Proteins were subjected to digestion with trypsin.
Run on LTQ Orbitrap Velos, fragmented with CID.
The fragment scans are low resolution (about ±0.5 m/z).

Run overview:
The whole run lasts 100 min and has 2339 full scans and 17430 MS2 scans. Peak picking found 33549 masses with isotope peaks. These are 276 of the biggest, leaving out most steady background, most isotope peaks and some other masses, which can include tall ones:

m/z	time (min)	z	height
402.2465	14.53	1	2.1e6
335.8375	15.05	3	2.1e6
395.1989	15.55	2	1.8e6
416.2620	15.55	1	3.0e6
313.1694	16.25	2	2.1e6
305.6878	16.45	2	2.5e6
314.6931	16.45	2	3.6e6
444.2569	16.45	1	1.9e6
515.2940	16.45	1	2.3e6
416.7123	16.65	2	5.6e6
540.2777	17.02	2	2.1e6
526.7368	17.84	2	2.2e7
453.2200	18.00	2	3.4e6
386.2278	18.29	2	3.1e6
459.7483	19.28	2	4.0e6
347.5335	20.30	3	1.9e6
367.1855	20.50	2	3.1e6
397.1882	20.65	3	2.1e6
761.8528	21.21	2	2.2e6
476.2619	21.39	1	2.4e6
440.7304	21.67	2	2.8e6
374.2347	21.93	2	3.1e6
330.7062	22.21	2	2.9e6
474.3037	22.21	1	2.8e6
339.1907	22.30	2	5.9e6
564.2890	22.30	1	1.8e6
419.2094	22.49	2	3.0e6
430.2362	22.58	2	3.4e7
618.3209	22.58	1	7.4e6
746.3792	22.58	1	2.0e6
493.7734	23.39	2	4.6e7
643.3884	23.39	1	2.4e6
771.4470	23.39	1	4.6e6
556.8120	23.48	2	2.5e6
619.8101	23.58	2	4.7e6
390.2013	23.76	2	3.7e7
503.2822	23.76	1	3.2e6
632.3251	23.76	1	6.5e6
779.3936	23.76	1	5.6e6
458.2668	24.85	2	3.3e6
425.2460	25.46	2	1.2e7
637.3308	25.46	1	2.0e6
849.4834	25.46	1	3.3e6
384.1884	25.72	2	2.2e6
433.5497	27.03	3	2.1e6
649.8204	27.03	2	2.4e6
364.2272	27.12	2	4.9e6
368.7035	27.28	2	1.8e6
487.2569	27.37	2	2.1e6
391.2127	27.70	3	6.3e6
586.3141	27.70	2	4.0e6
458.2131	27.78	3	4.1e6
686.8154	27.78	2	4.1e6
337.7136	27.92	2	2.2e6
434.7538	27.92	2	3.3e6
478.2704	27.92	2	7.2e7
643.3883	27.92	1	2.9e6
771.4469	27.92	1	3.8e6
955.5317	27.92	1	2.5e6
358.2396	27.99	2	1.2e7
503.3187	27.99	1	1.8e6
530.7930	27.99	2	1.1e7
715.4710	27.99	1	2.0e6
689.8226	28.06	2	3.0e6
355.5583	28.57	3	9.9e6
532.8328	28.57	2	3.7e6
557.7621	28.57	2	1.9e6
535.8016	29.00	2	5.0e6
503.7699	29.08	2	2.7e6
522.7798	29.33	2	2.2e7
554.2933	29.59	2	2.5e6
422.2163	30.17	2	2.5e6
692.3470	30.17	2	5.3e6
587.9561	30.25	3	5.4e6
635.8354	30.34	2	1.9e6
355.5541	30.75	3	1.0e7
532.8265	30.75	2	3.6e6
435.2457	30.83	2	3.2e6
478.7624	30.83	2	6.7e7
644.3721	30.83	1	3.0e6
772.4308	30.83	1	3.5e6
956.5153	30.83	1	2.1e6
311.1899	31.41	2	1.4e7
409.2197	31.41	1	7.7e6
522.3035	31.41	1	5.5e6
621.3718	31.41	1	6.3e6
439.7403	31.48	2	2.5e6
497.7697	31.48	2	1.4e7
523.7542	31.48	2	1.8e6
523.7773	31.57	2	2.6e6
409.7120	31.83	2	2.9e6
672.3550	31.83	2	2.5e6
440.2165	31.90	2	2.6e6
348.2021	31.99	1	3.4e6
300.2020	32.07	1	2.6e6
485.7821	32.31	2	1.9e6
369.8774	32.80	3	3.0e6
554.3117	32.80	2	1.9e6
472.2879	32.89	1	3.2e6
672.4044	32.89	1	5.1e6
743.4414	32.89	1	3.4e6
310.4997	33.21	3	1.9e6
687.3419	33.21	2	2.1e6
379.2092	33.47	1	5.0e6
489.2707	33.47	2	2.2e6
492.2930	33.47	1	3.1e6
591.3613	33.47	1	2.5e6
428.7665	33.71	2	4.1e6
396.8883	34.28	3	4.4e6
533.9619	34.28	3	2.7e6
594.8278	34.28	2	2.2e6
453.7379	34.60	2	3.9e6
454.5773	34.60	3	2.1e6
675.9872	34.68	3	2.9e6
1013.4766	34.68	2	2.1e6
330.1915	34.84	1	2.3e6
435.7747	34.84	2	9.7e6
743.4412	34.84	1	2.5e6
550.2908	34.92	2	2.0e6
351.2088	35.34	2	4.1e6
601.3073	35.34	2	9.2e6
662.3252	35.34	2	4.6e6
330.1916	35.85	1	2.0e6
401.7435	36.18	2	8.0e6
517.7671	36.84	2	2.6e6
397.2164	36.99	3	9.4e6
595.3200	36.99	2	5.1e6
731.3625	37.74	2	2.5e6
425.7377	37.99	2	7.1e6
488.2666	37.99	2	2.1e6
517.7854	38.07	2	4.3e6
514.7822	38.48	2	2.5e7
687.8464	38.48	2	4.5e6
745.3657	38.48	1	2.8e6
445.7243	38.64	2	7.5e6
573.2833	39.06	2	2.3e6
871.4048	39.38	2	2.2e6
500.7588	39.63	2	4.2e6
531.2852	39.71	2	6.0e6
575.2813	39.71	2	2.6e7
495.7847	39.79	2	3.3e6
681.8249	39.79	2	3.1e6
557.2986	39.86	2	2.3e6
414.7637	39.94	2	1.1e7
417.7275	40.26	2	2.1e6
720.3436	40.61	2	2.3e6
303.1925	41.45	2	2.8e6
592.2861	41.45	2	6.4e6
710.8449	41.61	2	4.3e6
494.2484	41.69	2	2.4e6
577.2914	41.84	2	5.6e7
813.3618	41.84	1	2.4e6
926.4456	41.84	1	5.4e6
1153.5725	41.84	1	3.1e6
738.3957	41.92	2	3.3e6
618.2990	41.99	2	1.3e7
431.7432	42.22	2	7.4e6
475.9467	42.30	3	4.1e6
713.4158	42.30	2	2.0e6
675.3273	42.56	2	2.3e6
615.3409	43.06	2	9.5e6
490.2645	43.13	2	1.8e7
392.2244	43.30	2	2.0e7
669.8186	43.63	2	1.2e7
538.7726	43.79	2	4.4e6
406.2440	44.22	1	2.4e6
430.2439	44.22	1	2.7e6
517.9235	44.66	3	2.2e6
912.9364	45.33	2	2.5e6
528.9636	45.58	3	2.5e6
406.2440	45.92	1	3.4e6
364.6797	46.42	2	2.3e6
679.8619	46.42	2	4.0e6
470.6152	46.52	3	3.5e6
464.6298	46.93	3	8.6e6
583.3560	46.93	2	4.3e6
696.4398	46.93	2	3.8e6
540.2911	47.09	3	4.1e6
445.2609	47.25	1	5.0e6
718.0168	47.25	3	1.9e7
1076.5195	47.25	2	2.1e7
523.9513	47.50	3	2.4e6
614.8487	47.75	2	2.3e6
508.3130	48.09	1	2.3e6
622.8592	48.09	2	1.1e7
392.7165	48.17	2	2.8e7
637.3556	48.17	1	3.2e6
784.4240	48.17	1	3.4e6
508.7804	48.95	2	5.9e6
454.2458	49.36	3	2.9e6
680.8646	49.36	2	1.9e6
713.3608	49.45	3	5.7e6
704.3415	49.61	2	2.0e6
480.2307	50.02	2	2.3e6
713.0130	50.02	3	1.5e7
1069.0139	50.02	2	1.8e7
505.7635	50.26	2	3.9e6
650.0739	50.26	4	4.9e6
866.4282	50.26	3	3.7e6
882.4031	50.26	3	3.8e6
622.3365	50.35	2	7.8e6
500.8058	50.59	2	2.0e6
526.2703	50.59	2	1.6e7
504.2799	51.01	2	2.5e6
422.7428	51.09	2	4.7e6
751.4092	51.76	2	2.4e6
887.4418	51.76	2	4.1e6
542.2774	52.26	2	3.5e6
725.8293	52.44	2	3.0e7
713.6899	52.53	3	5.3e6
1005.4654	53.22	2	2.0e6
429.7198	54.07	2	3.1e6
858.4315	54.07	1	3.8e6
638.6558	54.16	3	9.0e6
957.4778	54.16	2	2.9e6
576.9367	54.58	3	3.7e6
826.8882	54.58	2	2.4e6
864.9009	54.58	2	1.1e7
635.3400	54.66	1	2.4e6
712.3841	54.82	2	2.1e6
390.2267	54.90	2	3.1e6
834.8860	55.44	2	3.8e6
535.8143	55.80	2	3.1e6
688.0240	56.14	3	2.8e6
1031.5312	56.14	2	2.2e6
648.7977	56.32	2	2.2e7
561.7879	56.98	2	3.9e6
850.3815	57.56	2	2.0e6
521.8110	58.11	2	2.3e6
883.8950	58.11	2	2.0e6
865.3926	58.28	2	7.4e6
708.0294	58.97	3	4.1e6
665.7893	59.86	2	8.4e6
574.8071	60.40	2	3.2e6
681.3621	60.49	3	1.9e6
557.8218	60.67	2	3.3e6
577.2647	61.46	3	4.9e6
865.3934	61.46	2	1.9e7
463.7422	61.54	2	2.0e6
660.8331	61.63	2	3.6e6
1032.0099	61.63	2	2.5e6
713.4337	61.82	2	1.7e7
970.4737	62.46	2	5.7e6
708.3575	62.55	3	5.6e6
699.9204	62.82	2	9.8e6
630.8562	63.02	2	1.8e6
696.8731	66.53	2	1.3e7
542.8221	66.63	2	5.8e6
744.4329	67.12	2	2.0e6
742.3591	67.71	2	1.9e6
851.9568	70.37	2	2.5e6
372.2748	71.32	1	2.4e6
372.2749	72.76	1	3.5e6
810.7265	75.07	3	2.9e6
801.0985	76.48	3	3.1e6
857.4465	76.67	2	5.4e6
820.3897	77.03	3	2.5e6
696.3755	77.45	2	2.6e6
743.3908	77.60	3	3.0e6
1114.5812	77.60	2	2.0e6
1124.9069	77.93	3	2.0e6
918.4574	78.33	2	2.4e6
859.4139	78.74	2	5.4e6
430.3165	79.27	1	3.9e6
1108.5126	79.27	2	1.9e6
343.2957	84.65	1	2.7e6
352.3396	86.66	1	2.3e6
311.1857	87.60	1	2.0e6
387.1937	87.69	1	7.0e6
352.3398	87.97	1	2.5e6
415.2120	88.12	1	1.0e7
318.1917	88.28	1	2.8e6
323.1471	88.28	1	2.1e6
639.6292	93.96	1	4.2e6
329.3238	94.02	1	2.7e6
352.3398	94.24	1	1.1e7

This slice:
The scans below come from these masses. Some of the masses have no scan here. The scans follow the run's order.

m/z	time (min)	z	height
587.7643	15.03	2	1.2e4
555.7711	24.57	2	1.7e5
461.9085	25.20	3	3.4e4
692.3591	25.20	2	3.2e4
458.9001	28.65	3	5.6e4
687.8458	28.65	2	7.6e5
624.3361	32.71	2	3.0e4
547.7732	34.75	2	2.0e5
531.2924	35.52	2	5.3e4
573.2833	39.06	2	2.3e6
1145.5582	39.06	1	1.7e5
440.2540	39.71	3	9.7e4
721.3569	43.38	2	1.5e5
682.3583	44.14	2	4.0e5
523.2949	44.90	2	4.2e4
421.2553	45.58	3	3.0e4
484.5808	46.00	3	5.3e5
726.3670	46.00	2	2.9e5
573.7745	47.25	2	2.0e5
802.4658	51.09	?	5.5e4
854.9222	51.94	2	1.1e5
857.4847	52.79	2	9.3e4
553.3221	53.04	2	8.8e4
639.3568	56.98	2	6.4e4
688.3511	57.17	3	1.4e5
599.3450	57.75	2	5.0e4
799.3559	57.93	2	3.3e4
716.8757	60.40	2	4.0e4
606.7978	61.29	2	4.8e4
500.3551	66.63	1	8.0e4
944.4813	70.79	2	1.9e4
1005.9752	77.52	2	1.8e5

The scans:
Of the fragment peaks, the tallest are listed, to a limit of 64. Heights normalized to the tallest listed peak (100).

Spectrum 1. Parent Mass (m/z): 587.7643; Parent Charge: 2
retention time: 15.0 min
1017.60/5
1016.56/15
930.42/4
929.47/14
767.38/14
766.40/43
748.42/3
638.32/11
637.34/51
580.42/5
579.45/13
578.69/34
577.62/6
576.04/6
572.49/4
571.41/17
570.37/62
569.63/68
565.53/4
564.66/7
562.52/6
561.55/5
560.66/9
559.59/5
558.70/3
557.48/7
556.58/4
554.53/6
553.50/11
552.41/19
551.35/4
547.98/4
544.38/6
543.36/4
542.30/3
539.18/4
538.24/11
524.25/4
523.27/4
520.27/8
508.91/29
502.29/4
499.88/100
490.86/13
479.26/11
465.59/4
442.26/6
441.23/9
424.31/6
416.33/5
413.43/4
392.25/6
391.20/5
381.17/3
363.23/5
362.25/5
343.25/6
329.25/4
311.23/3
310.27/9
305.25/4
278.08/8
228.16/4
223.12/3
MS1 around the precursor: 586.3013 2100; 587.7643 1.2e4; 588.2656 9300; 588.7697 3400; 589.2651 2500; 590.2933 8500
Call: ASSYEGTSSTGK
Probability correct: 99%
Fragment matches: 305.25 (y3), 392.25 (y4), 479.26 (y5), 637.34 (y7), 766.40 (y8), 929.47 (y9), 1016.56 (y10), 508.91 (y10++), 552.41 (y11++), 538.24 (b5), 310.27 (y7-H2O++), 748.42 (y8-H2O), 499.88 (y10-H2O++), 228.16 (b3-H2O), 391.20 (b4-H2O), 520.27 (b5-H2O), 381.17 (a4), 578.69 (p-H2O++), 539.18 (b5 isotope), 638.32 (y7 isotope), 767.38 (y8 isotope), 930.42 (y9 isotope), 1017.60 (y10 isotope)

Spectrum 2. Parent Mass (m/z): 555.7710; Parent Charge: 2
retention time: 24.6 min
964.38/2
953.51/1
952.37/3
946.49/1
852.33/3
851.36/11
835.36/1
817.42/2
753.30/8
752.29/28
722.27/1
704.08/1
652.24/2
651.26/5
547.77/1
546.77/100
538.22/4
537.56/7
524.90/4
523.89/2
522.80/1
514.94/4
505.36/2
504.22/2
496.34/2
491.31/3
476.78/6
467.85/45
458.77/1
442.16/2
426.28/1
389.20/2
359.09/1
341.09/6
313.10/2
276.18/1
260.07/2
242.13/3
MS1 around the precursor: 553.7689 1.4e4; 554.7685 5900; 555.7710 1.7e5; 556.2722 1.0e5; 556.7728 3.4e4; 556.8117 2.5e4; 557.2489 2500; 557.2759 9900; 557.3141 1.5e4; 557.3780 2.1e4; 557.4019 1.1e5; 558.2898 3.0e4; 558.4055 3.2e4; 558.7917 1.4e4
Call: TGTVTM[Oxidation]DIEK
Probability correct: 99%
Fragment matches: 389.20 (y3), 504.22 (y4), 651.26 (y5), 752.29 (y6), 851.36 (y7), 952.37 (y8), 476.78 (y8++), 505.36 (y9++), 260.07 (b3), 722.27 (b7), 835.36 (b8), 964.38 (b9), 467.85 (y8-H2O++), 496.34 (y9-H2O++), 242.13 (b3-H2O), 341.09 (b4-H2O), 546.77 (p-H2O++), 652.24 (y5 isotope), 753.30 (y6 isotope), 852.33 (y7 isotope), 953.51 (y8 isotope)

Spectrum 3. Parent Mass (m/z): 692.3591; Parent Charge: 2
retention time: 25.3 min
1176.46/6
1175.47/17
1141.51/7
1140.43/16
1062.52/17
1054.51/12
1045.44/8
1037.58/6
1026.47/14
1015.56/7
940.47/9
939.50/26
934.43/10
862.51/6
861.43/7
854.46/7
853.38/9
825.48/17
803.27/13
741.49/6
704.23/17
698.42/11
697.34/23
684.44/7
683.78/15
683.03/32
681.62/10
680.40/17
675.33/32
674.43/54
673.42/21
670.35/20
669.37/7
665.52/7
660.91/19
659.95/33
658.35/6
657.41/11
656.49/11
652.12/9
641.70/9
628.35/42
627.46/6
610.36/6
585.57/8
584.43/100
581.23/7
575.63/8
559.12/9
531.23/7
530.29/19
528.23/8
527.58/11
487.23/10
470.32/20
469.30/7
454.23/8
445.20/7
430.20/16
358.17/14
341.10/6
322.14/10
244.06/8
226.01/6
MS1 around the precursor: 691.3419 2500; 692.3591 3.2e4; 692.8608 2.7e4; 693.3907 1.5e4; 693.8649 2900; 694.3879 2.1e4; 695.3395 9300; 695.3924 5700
Call: TDLDNKPIENPK
Probability correct: 99%
Fragment matches: 244.06 (y2), 358.17 (y3), 487.23 (y4), 697.34 (y6), 825.48 (y7), 939.50 (y8), 1054.51 (y9), 584.43 (y10++), 445.20 (b4), 559.12 (b5), 1026.47 (b9), 1140.43 (b10), 341.10 (y3-NH3), 469.30 (y4-H2O), 1037.58 (y9-NH3), 669.37 (b6-H2O), 670.35 (b6-NH3), 683.03 (p-H2O++), 698.42 (y6 isotope), 940.47 (y8 isotope), 1141.51 (b10 isotope)

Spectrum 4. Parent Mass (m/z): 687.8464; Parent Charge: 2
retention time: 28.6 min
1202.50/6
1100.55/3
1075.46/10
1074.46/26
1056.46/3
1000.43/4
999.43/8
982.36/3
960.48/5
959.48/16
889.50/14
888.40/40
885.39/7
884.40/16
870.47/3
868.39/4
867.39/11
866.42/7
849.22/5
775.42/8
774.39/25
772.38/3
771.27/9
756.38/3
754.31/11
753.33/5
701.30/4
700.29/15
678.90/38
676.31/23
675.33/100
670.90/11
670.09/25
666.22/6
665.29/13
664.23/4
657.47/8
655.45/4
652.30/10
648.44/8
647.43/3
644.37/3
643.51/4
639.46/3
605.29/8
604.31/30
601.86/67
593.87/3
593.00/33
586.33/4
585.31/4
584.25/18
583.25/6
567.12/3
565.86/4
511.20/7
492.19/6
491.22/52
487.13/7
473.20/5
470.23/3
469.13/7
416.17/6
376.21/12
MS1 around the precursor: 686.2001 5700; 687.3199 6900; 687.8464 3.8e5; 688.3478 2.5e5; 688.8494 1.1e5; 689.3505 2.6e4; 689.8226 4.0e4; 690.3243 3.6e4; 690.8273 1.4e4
Call: ATQDANVALDTQK
Probability correct: 99%
Fragment matches: 376.21 (y3), 491.22 (y4), 604.31 (y5), 675.33 (y6), 774.39 (y7), 888.40 (y8), 959.48 (y9), 1074.46 (y10), 1202.50 (y11), 601.86 (y11++), 652.30 (y12++), 416.17 (b4), 487.13 (b5), 700.29 (b7), 771.27 (b8), 884.40 (b9), 999.43 (b10), 1100.55 (b11), 473.20 (y4-H2O), 586.33 (y5-H2O), 756.38 (y7-H2O), 870.47 (y8-H2O), 1056.46 (y10-H2O), 593.00 (y11-H2O++), 469.13 (b5-H2O), 583.25 (b6-H2O), 584.25 (b6-NH3), 753.33 (b8-H2O), 754.31 (b8-NH3), 866.42 (b9-H2O), 867.39 (b9-NH3), 982.36 (b10-NH3), 678.90 (p-H2O++), 492.19 (y4 isotope), 585.31 (b6-NH3 isotope), 605.29 (y5 isotope), 676.31 (y6 isotope), 701.30 (b7 isotope), 772.38 (b8 isotope), 775.42 (y7 isotope), 868.39 (b9-NH3 isotope), 885.39 (b9 isotope), 889.50 (y8 isotope), 960.48 (y9 isotope), 1000.43 (b10 isotope), 1075.46 (y10 isotope)

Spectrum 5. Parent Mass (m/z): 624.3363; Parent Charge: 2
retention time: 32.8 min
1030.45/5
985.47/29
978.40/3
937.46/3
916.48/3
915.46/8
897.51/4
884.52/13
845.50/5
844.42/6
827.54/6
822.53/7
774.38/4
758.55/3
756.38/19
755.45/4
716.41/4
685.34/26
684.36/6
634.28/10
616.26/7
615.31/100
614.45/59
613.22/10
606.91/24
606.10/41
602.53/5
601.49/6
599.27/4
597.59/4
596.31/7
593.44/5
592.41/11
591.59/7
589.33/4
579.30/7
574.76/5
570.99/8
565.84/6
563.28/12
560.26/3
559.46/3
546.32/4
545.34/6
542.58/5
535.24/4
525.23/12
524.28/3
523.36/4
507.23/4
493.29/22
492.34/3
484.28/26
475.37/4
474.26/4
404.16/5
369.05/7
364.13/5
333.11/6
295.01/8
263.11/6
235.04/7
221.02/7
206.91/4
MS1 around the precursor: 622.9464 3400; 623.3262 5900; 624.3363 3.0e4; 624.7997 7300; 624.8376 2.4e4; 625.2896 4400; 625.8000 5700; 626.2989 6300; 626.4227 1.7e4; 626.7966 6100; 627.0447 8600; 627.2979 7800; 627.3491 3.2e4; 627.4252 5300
Call: VYTQAAPLAN[Deamidated]KA
Probability correct: 95%
Fragment matches: 333.11 (y3), 404.16 (y4), 614.45 (y6), 685.34 (y7), 756.38 (y8), 884.52 (y9), 985.47 (y10), 493.29 (y10++), 574.76 (y11++), 263.11 (b2), 364.13 (b3), 492.34 (b4), 563.28 (b5), 634.28 (b6), 844.42 (b8), 915.46 (b9), 1030.45 (b10), 596.31 (y6-H2O), 484.28 (y10-H2O++), 474.26 (b4-H2O), 897.51 (b9-H2O), 235.04 (a2), 535.24 (a5), 615.31 (p-H2O++), 916.48 (b9 isotope)

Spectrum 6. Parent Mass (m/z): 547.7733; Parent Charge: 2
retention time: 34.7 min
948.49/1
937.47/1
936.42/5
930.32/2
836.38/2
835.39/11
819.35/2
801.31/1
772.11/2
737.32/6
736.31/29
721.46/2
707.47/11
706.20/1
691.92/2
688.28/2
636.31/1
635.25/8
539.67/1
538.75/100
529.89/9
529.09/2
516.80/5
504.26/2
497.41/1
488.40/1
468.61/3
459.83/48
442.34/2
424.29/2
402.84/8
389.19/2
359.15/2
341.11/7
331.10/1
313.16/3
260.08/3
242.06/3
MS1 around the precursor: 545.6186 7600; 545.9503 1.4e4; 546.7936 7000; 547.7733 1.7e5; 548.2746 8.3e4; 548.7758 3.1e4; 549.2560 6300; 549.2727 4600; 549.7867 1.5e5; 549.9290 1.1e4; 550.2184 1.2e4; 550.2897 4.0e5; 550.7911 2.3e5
Compared with scan 2, the neutral mass is about 16.00 Da lighter. Recurring here: that scan's b3, y3 and y4. Shifted by that mass: that scan's b8 to 819.35, y5 to 635.25, y6 to 736.31, y7 to 835.39, y8 to 936.42.
Call: TGTVTMDIEK
Probability correct: 99%
Fragment matches: 389.19 (y3), 504.26 (y4), 635.25 (y5), 736.31 (y6), 835.39 (y7), 936.42 (y8), 468.61 (y8++), 260.08 (b3), 359.15 (b4), 819.35 (b8), 459.83 (y8-H2O++), 242.06 (b3-H2O), 341.11 (b4-H2O), 538.75 (p-H2O++), 636.31 (y5 isotope), 737.32 (y6 isotope), 836.38 (y7 isotope), 937.47 (y8 isotope)

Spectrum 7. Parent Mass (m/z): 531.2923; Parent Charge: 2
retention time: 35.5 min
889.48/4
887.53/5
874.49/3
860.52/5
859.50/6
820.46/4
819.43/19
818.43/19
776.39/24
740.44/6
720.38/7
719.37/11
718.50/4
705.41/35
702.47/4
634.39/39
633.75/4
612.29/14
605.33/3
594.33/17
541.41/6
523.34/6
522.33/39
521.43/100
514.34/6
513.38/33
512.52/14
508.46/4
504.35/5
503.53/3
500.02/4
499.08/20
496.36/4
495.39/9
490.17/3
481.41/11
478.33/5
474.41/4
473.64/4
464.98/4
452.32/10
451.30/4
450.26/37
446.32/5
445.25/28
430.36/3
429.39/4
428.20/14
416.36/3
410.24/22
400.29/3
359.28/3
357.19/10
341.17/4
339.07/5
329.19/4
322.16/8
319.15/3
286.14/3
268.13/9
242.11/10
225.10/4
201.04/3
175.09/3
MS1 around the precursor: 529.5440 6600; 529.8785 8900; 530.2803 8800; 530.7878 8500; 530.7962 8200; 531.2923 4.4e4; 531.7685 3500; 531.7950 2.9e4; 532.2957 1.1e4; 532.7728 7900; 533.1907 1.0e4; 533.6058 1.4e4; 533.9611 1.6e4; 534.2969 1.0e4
Call: ATIAALAQM[Oxidation]R
Probability correct: 99%
Fragment matches: 175.09 (y1), 322.16 (y2), 450.26 (y3), 521.43 (y4), 634.39 (y5), 705.41 (y6), 776.39 (y7), 889.48 (y8), 445.25 (y8++), 286.14 (b3), 357.19 (b4), 428.20 (b5), 541.41 (b6), 612.29 (b7), 740.44 (b8), 887.53 (b9), 268.13 (b3-H2O), 410.24 (b5-H2O), 594.33 (b7-H2O), 329.19 (a4), 400.29 (a5), 513.38 (a6), 859.50 (a9), 429.39 (b5 isotope), 451.30 (y3 isotope)

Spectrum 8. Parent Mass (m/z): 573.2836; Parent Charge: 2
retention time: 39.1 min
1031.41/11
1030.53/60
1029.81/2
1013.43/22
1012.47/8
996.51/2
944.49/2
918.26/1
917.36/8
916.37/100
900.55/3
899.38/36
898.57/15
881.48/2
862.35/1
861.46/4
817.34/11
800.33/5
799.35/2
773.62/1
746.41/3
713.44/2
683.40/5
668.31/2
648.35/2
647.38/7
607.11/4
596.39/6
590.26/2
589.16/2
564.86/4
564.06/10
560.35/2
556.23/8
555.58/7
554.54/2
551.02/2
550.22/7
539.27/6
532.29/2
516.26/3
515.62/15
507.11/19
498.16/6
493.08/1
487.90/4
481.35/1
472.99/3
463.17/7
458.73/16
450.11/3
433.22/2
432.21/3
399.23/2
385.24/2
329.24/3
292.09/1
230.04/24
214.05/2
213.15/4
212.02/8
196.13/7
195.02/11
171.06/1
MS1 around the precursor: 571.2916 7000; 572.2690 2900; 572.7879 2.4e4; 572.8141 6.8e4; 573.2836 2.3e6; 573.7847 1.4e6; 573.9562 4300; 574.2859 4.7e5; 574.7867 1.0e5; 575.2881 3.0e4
Call: YQGNSGPLVNP
Probability correct: 99%
Fragment matches: 230.04 (y2), 329.24 (y3), 539.27 (y5), 596.39 (y6), 683.40 (y7), 292.09 (b2), 463.17 (b4), 550.22 (b5), 607.11 (b6), 817.34 (b8), 916.37 (b9), 1030.53 (b10), 212.02 (y2-H2O), 532.29 (b5-H2O), 589.16 (b6-H2O), 590.26 (b6-NH3), 799.35 (b8-H2O), 800.33 (b8-NH3), 899.38 (b9-NH3), 1012.47 (b10-H2O), 1013.43 (b10-NH3), 564.06 (p-H2O++), 900.55 (b9-NH3 isotope), 917.36 (b9 isotope), 1031.41 (b10 isotope)

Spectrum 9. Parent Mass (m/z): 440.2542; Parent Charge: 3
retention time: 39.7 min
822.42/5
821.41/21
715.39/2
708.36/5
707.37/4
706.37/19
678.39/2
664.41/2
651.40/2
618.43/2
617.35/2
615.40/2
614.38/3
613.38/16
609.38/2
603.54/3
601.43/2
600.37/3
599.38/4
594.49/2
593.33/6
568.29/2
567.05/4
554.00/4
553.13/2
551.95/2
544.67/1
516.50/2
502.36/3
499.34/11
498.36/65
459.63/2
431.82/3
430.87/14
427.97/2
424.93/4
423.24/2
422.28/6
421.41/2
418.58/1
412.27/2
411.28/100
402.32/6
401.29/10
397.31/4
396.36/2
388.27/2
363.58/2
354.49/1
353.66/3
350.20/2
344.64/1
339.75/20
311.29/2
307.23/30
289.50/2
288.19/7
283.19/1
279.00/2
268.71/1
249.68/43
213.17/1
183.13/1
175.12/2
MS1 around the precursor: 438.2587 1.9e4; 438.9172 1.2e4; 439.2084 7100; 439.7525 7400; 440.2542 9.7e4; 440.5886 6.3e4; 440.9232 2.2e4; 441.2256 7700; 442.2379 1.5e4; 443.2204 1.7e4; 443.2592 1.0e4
Call: IVHEGGIDPILR
Probability correct: 99%
Fragment matches: 288.19 (y2), 401.29 (y3), 498.36 (y4), 249.68 (y4++), 613.38 (y5), 307.23 (y5++), 554.00 (y10++), 603.54 (y11++), 593.33 (b6), 706.37 (b7), 353.66 (b7++), 821.41 (b8), 411.28 (b8++), 499.34 (y4 isotope), 594.49 (b6 isotope), 614.38 (y5 isotope), 707.37 (b7 isotope), 822.42 (b8 isotope)

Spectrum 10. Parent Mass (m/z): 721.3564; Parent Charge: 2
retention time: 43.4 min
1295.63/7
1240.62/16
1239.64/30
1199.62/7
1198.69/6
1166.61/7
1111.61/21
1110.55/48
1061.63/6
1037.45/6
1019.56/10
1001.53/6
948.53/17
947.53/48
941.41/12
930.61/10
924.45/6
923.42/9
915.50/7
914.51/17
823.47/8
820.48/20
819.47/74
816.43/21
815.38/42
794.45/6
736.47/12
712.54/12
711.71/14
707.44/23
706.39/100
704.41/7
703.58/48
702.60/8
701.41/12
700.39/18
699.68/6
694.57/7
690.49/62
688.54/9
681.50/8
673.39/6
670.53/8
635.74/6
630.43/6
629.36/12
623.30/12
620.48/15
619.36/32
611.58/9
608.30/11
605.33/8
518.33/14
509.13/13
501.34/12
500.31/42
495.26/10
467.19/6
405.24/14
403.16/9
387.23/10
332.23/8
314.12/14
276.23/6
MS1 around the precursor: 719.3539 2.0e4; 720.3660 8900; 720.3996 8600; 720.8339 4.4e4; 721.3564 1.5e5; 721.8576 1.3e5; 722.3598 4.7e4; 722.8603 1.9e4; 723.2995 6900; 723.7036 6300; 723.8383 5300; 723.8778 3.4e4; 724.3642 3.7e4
Call: TTEYQLSTLEEK
Probability correct: 99%
Fragment matches: 276.23 (y2), 405.24 (y3), 518.33 (y4), 619.36 (y5), 706.39 (y6), 819.47 (y7), 947.53 (y8), 1110.55 (y9), 1239.64 (y10), 332.23 (b3), 495.26 (b4), 623.30 (b5), 736.47 (b6), 823.47 (b7), 924.45 (b8), 1037.45 (b9), 1166.61 (b10), 1295.63 (b11), 387.23 (y3-H2O), 500.31 (y4-H2O), 314.12 (b3-H2O), 605.33 (b5-H2O), 1019.56 (b9-H2O), 467.19 (a4), 501.34 (y4-H2O isotope), 707.44 (y6 isotope), 820.48 (y7 isotope), 948.53 (y8 isotope), 1111.61 (y9 isotope), 1240.62 (y10 isotope)

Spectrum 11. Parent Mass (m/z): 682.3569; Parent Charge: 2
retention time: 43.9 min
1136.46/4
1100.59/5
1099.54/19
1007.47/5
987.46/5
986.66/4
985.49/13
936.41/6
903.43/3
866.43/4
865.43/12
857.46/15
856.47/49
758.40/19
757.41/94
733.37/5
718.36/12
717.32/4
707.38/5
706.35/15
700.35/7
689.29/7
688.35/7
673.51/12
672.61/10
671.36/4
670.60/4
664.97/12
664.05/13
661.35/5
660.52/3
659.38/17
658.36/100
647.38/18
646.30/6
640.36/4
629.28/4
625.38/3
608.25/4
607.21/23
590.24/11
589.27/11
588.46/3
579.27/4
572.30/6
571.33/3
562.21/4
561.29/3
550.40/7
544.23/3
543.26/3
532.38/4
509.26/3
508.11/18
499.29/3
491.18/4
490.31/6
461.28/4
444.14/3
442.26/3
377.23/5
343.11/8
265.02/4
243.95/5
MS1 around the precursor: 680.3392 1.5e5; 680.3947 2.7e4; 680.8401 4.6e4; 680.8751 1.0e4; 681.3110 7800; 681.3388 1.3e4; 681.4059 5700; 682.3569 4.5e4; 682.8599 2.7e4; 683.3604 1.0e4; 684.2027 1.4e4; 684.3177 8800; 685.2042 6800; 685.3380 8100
Call: YTNEVVPALTEK
Probability correct: 99%
Fragment matches: 377.23 (y3), 490.31 (y4), 561.29 (y5), 658.36 (y6), 757.41 (y7), 856.47 (y8), 985.49 (y9), 1099.54 (y10), 550.40 (y10++), 265.02 (b2), 508.11 (b4), 607.21 (b5), 706.35 (b6), 987.46 (b9), 543.26 (y5-H2O), 640.36 (y6-H2O), 589.27 (b5-H2O), 590.24 (b5-NH3), 688.35 (b6-H2O), 579.27 (a5), 673.51 (p-H2O++), 509.26 (b4 isotope), 608.25 (b5 isotope), 659.38 (y6 isotope), 707.38 (b6 isotope), 758.40 (y7 isotope), 857.46 (y8 isotope), 986.66 (y9 isotope), 1100.59 (y10 isotope)

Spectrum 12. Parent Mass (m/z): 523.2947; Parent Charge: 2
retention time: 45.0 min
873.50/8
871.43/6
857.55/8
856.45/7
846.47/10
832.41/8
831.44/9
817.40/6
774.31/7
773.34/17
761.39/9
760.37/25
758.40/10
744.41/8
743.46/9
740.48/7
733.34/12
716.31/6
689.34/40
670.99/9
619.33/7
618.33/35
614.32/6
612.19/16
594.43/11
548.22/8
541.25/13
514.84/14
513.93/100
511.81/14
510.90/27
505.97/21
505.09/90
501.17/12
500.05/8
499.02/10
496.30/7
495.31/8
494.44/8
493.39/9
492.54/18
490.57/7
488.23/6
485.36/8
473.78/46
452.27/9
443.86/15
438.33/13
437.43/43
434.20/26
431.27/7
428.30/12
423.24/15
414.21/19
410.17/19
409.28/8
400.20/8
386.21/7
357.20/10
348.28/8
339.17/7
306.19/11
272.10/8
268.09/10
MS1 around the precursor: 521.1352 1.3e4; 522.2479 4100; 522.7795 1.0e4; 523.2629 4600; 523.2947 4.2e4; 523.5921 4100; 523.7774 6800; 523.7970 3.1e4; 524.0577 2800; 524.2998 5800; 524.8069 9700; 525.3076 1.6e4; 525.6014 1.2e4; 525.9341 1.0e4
Relative to scan 7, this peptide measures about 16.00 Da lighter. The peaks in common include that scan's b4, b5, b6, b7 and b8. Shifted by that mass: that scan's b9 to 871.43, y2 to 306.19, y3 to 434.20, y4 to 505.09, y5 to 618.33.
Call: ATIAALAQMR
Probability correct: 99%
Fragment matches: 306.19 (y2), 434.20 (y3), 505.09 (y4), 618.33 (y5), 689.34 (y6), 760.37 (y7), 873.50 (y8), 437.43 (y8++), 357.20 (b4), 428.30 (b5), 541.25 (b6), 612.19 (b7), 740.48 (b8), 871.43 (b9), 488.23 (y4-NH3), 856.45 (y8-NH3), 268.09 (b3-H2O), 339.17 (b4-H2O), 410.17 (b5-H2O), 513.93 (p-H2O++), 505.97 (y4 isotope), 619.33 (y5 isotope), 761.39 (y7 isotope)

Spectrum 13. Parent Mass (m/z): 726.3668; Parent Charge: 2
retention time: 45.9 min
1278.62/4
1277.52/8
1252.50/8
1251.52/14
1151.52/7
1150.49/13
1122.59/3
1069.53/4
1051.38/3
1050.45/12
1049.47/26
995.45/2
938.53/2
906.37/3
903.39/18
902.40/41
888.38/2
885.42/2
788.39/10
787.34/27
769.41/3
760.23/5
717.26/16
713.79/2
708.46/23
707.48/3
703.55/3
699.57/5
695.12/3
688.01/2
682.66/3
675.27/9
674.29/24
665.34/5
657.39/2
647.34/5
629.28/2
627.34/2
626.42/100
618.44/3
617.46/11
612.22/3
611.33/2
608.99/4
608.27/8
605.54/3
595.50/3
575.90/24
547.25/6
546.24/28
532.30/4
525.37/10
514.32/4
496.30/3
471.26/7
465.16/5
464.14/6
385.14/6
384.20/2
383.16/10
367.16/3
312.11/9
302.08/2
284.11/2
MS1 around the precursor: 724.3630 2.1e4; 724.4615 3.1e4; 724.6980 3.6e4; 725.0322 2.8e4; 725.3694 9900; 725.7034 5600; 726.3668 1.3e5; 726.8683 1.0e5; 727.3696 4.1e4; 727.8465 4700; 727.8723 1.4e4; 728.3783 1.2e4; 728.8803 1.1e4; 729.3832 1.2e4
Call: SITTFDLQYAHR
Probability correct: 99%
Fragment matches: 312.11 (y2), 383.16 (y3), 546.24 (y4), 674.29 (y5), 787.34 (y6), 902.40 (y7), 1049.47 (y8), 525.37 (y8++), 1150.49 (y9), 575.90 (y9++), 1251.52 (y10), 626.42 (y10++), 302.08 (b3), 665.34 (b6), 906.37 (b8), 1069.53 (b9), 1277.52 (b11), 885.42 (y7-NH3), 617.46 (y10-H2O++), 284.11 (b3-H2O), 385.14 (b4-H2O), 532.30 (b5-H2O), 647.34 (b6-H2O), 760.23 (b7-H2O), 888.38 (b8-H2O), 1122.59 (b10-H2O), 717.26 (p-H2O++), 384.20 (y3 isotope), 547.25 (y4 isotope), 675.27 (y5 isotope), 788.39 (y6 isotope), 903.39 (y7 isotope), 1050.45 (y8 isotope), 1151.52 (y9 isotope), 1252.50 (y10 isotope), 1278.62 (b11 isotope)

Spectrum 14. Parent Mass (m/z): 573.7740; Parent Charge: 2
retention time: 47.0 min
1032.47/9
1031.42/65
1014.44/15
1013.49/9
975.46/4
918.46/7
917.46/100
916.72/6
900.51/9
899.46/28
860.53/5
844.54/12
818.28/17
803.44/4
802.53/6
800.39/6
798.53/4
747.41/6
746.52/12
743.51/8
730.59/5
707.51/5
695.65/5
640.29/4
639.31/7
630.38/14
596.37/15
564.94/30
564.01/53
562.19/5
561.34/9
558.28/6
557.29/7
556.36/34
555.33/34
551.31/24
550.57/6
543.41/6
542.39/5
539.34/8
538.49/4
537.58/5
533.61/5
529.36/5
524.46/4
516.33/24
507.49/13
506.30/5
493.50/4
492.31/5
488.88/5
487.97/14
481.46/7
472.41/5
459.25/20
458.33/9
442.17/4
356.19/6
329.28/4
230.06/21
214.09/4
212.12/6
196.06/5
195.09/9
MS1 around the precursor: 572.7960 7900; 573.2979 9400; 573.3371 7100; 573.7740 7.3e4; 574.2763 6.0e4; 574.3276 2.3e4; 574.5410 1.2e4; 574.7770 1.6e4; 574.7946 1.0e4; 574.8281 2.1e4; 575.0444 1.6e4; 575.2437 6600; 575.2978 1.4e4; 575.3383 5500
Relative to scan 8, the neutral mass is about 0.98 Da heavier. The peaks in common include scan 8's y2, y3, y5 and y6.
Call: YQGN[Deamidated]SGPLVNP
Probability correct: 65%
Runners-up: YQ[Deamidated]GNSGPLVNP - 35%
The fragments leave the site open.
Fragment matches under the best match: 230.06 (y2), 329.28 (y3), 442.17 (y4), 539.34 (y5), 596.37 (y6), 798.53 (y8), 551.31 (b5), 818.28 (b8), 917.46 (b9), 1031.42 (b10), 212.12 (y2-H2O), 800.39 (b8-H2O), 899.46 (b9-H2O), 1013.49 (b10-H2O), 1014.44 (b10-NH3), 900.51 (b9-H2O isotope), 918.46 (b9 isotope), 1032.47 (b10 isotope)

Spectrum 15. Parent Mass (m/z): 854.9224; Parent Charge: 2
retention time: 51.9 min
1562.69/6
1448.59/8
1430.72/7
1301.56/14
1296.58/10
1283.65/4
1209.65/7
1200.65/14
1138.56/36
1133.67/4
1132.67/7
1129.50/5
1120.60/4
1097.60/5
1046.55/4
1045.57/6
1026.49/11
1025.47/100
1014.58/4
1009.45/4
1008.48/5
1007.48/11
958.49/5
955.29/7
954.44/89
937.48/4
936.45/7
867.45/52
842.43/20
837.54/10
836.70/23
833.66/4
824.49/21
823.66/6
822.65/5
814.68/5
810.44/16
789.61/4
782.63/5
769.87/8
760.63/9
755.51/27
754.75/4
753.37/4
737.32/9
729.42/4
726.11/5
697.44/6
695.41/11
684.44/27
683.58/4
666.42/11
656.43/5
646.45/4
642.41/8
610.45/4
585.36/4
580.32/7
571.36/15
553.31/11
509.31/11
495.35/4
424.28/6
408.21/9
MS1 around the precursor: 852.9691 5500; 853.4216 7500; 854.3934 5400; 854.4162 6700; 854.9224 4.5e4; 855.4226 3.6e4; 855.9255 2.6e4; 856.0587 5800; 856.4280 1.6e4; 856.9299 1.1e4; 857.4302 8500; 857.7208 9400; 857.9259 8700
Call: no peptide assigned

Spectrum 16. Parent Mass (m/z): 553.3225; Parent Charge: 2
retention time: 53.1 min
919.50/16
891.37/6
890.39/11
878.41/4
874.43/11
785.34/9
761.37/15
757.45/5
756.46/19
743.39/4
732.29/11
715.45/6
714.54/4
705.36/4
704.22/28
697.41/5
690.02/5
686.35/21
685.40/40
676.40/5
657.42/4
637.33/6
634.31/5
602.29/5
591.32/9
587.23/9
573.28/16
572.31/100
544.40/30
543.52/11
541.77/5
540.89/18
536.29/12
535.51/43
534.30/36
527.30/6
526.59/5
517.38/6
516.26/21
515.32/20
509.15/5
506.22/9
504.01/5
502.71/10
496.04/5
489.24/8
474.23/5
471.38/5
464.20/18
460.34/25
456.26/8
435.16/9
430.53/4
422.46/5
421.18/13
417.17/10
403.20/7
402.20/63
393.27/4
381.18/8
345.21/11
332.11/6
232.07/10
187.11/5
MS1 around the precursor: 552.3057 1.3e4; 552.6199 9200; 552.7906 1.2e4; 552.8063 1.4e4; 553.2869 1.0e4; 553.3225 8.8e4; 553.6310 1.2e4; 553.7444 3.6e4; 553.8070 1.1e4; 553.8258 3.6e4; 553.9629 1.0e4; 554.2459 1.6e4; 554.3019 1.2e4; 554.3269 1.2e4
Call: VSYALGIGIGR
Probability correct: 99%
Fragment matches: 232.07 (y2), 345.21 (y3), 402.20 (y4), 515.32 (y5), 572.31 (y6), 685.40 (y7), 756.46 (y8), 919.50 (y9), 460.34 (y9++), 187.11 (b2), 421.18 (b4), 534.30 (b5), 591.32 (b6), 704.22 (b7), 761.37 (b8), 874.43 (b9), 332.11 (b3-H2O), 516.26 (b5-H2O), 743.39 (b8-H2O), 393.27 (a4), 506.22 (a5), 676.40 (a7), 544.40 (p-H2O++), 517.38 (b5-H2O isotope), 705.36 (b7 isotope), 757.45 (y8 isotope)

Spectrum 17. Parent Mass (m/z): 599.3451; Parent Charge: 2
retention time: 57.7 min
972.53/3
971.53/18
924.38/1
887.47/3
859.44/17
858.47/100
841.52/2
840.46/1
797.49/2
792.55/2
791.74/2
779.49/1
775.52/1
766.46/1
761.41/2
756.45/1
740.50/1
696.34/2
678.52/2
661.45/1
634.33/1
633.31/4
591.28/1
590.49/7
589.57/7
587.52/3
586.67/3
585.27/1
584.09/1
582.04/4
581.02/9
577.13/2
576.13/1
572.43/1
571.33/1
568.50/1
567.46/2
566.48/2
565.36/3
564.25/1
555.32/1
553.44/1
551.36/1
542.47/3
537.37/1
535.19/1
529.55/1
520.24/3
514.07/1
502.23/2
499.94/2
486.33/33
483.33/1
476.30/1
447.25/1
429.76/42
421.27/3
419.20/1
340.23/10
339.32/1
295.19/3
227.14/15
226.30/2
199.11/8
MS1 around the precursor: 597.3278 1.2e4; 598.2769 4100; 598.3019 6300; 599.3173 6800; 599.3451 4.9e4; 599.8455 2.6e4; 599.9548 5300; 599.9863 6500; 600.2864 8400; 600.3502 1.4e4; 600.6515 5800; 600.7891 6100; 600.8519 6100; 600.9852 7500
Call: LIIPQLTEDR
Probability correct: 99%
Fragment matches: 520.24 (y4), 633.31 (y5), 858.47 (y7), 429.76 (y7++), 971.53 (y8), 486.33 (y8++), 227.14 (b2), 340.23 (b3), 565.36 (b5), 678.52 (b6), 841.52 (y7-NH3), 199.11 (a2), 590.49 (p-H2O++), 634.33 (y5 isotope), 859.44 (y7 isotope), 972.53 (y8 isotope)

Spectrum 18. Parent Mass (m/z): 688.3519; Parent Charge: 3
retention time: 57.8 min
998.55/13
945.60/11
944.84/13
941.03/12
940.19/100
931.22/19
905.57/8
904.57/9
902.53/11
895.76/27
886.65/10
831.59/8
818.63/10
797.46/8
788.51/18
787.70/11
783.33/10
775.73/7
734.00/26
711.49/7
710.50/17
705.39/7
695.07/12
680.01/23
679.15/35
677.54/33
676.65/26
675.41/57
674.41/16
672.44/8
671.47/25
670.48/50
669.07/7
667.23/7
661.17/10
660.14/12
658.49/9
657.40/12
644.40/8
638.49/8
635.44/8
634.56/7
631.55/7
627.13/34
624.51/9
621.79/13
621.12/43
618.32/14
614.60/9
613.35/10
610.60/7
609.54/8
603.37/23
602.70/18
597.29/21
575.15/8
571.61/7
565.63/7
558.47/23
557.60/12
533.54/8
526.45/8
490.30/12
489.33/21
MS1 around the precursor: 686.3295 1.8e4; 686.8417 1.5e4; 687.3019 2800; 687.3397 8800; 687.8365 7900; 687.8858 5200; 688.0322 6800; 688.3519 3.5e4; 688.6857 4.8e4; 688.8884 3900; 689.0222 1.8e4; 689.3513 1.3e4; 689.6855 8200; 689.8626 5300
Call: AIPSEVLSNSYNLGQ[Deamidated]SQVR
Probability correct: 65%
Runners-up: AIPSEVLSNSYNLGQSQ[Deamidated]VR - 30%
The fragments leave the site open.
Fragment matches under the best match: 489.33 (y4), 618.32 (y5), 675.41 (y6), 788.51 (y7), 902.53 (y8), 533.54 (y9++), 677.54 (y12++), 734.00 (y13++), 940.19 (y17++), 597.29 (b6), 710.50 (b7), 797.46 (b8), 998.55 (b10), 638.49 (b12++), 695.07 (b13++), 831.59 (b16++), 895.76 (b17++), 657.40 (y6-H2O), 711.49 (b7 isotope)

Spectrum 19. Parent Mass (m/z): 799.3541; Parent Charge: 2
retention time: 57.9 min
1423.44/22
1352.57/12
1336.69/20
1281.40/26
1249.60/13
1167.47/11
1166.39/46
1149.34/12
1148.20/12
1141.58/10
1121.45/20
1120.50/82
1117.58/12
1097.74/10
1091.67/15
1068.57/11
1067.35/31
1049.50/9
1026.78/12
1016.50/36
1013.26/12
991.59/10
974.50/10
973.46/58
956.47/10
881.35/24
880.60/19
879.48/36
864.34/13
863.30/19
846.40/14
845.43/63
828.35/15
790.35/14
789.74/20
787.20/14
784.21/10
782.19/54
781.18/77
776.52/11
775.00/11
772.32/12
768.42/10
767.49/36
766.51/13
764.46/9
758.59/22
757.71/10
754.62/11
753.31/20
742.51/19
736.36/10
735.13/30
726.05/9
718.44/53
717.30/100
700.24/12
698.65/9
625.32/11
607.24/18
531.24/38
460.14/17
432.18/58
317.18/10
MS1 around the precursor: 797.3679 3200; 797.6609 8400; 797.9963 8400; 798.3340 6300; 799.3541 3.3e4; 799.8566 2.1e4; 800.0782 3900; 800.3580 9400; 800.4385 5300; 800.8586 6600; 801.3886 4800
Call: GGM[Oxidation]SEFQQWVDAAR
Probability correct: 99%
Fragment matches: 317.18 (y3), 432.18 (y4), 531.24 (y5), 717.30 (y6), 845.43 (y7), 973.46 (y8), 1120.50 (y9), 1249.60 (y10), 1336.69 (y11), 742.51 (y12++), 753.31 (b7), 881.35 (b8), 1067.35 (b9), 1166.39 (b10), 1281.40 (b11), 1352.57 (b12), 1423.44 (b13), 828.35 (y7-NH3), 460.14 (b5-H2O), 607.24 (b6-H2O), 863.30 (b8-H2O), 625.32 (b6 or y10++), 790.35 (p-H2O++), 718.44 (y6 isotope), 846.40 (y7 isotope), 864.34 (b8-H2O isotope), 974.50 (y8 isotope), 1121.45 (y9 isotope), 1167.47 (b10 isotope)

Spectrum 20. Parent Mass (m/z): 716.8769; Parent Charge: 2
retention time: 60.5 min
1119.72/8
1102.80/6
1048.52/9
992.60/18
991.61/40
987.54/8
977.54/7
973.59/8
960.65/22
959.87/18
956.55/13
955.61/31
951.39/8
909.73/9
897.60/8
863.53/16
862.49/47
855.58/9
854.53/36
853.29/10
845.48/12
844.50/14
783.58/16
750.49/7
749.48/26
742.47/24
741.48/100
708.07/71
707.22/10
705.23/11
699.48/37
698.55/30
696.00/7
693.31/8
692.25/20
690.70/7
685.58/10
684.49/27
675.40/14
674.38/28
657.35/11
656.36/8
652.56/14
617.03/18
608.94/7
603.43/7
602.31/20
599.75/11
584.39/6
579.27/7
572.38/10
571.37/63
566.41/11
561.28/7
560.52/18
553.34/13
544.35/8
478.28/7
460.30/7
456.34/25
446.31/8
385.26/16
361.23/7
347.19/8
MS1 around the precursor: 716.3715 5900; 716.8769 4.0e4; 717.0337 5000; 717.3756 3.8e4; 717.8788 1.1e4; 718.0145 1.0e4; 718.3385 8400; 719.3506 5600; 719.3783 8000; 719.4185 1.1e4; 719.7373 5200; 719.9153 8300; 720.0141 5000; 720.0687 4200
Call: SENFTLGIDAPIR
Probability correct: 99%
Fragment matches: 385.26 (y3), 456.34 (y4), 571.37 (y5), 684.49 (y6), 741.48 (y7), 854.53 (y8), 955.61 (y9), 1102.80 (y10), 608.94 (y11++), 478.28 (b4), 579.27 (b5), 692.25 (b6), 749.48 (b7), 862.49 (b8), 977.54 (b9), 1048.52 (b10), 553.34 (y5-H2O), 460.30 (b4-H2O), 674.38 (b6-H2O), 844.50 (b8-H2O), 708.07 (p-H2O++), 572.38 (y5 isotope), 675.40 (b6-H2O isotope), 685.58 (y6 isotope), 693.31 (b6 isotope), 742.47 (y7 isotope), 750.49 (b7 isotope), 855.58 (y8 isotope), 863.53 (b8 isotope), 956.55 (y9 isotope)

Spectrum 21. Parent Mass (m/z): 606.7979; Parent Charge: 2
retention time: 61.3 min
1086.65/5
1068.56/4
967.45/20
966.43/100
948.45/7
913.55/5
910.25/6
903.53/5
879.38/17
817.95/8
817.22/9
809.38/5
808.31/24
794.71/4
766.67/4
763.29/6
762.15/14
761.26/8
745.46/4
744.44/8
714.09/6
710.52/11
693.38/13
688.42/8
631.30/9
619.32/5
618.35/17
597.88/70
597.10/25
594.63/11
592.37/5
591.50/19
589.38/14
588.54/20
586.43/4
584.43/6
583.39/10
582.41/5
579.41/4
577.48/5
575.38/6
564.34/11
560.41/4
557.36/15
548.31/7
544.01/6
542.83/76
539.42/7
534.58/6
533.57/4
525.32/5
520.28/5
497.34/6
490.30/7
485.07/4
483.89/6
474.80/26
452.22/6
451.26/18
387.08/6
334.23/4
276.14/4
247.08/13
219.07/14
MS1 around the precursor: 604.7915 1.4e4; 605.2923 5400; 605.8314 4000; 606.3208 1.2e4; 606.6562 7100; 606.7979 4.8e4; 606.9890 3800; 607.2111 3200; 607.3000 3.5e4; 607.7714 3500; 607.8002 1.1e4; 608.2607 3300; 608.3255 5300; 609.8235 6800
Call: VFSADEIFER
Probability correct: 98%
Fragment matches: 451.26 (y3), 564.34 (y4), 693.38 (y5), 808.31 (y6), 879.38 (y7), 966.43 (y8), 483.89 (y8++), 557.36 (y9++), 247.08 (b2), 334.23 (b3), 520.28 (b5), 948.45 (y8-H2O), 474.80 (y8-H2O++), 387.08 (b4-H2O), 631.30 (b6-H2O), 744.44 (b7-H2O), 219.07 (a2), 597.88 (p-H2O++), 452.22 (y3 isotope), 745.46 (b7-H2O isotope), 809.38 (y6 isotope), 967.45 (y8 isotope)

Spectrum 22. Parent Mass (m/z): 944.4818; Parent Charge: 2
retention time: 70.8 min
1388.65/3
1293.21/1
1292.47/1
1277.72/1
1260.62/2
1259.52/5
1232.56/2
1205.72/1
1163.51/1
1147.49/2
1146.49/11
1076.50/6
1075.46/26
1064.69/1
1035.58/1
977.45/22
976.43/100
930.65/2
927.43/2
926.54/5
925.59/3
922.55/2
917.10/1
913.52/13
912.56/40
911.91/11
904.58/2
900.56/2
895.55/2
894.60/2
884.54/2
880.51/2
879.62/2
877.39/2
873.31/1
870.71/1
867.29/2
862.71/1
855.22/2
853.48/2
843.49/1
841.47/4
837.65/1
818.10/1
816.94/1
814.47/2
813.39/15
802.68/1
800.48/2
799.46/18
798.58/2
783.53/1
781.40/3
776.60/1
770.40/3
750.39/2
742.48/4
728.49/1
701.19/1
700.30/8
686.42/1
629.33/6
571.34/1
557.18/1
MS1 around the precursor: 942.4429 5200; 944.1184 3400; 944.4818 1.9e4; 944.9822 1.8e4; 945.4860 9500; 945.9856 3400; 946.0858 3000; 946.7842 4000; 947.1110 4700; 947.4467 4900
Call: IAAMIELAVPEDELM[Oxidation]AR
Probability correct: 99%
Fragment matches: 750.39 (y6), 976.43 (y8), 1075.46 (y9), 1146.49 (y10), 1259.52 (y11), 1388.65 (y12), 629.33 (b6), 742.48 (b7), 813.39 (b8), 912.56 (b9), 894.60 (b9-H2O), 884.54 (a9), 814.47 (b8 isotope), 913.52 (b9 isotope), 977.45 (y8 isotope), 1076.50 (y9 isotope), 1147.49 (y10 isotope), 1260.62 (y11 isotope)

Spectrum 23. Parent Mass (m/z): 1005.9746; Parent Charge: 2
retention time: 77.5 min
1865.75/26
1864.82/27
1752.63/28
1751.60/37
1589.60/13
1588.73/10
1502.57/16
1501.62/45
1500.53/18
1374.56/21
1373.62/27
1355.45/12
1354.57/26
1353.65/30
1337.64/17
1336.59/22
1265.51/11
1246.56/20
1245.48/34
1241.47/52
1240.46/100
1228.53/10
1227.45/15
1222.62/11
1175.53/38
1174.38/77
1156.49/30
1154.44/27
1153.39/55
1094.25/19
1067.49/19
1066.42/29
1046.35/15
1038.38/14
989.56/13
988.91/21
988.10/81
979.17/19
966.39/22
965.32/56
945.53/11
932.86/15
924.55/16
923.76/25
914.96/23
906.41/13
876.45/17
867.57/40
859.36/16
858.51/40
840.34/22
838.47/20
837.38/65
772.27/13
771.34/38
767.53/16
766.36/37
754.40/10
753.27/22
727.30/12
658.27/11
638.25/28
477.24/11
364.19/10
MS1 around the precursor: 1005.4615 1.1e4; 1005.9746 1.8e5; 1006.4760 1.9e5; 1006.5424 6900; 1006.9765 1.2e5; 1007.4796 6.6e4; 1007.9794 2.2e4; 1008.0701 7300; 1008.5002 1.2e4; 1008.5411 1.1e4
Call: FESFFLSSTQAQQSYLQ
Probability correct: 99%
Fragment matches: 638.25 (y5), 766.36 (y6), 837.38 (y7), 965.32 (y8), 1066.42 (y9), 1153.39 (y10), 1240.46 (y11), 1353.65 (y12), 1500.53 (y13), 364.19 (b3), 658.27 (b5), 771.34 (b6), 858.51 (b7), 1046.35 (b9), 1174.38 (b10), 1245.48 (b11), 1373.62 (b12), 1501.62 (b13), 1588.73 (b14), 1751.60 (b15), 1864.82 (b16), 1336.59 (y12-NH3), 753.27 (b6-H2O), 840.34 (b7-H2O), 1156.49 (b10-H2O), 1227.45 (b11-H2O), 754.40 (b6-H2O isotope), 767.53 (y6 isotope), 772.27 (b6 isotope), 838.47 (y7 isotope), 859.36 (b7 isotope), 966.39 (y8 isotope), 1067.49 (y9 isotope), 1154.44 (y10 isotope), 1175.53 (b10 isotope), 1241.47 (y11 isotope), 1246.56 (b11 isotope), 1337.64 (y12-NH3 isotope), 1354.57 (y12 isotope), 1374.56 (b12 isotope), 1502.57 (b13 isotope), 1589.60 (b14 isotope), 1752.63 (b15 isotope), 1865.75 (b16 isotope)

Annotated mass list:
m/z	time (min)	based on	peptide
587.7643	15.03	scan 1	ASSYEGTSSTGK
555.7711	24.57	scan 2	TGTVTM[Oxidation]DIEK
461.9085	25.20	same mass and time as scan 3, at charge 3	TDLDNKPIENPK
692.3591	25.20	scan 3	TDLDNKPIENPK
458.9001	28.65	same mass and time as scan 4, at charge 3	ATQDANVALDTQK
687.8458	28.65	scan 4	ATQDANVALDTQK
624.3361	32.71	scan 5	VYTQAAPLAN[Deamidated]KA
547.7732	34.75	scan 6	TGTVTMDIEK
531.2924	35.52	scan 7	ATIAALAQM[Oxidation]R
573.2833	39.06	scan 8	YQGNSGPLVNP
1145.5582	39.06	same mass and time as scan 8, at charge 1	YQGNSGPLVNP
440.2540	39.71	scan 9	IVHEGGIDPILR
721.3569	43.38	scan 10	TTEYQLSTLEEK
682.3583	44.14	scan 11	YTNEVVPALTEK
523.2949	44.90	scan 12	ATIAALAQMR
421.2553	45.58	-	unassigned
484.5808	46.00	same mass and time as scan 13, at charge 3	SITTFDLQYAHR
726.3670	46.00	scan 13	SITTFDLQYAHR
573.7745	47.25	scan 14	YQGN[Deamidated]SGPLVNP (site uncertain)
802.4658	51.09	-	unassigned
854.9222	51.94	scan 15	unassigned
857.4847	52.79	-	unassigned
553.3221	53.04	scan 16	VSYALGIGIGR
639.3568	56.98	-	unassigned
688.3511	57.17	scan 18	AIPSEVLSNSYNLGQ[Deamidated]SQVR (site uncertain)
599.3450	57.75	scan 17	LIIPQLTEDR
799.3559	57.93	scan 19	GGM[Oxidation]SEFQQWVDAAR
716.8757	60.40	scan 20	SENFTLGIDAPIR
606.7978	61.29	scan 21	VFSADEIFER
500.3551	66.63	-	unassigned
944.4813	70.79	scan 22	IAAMIELAVPEDELM[Oxidation]AR
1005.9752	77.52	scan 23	FESFFLSSTQAQQSYLQ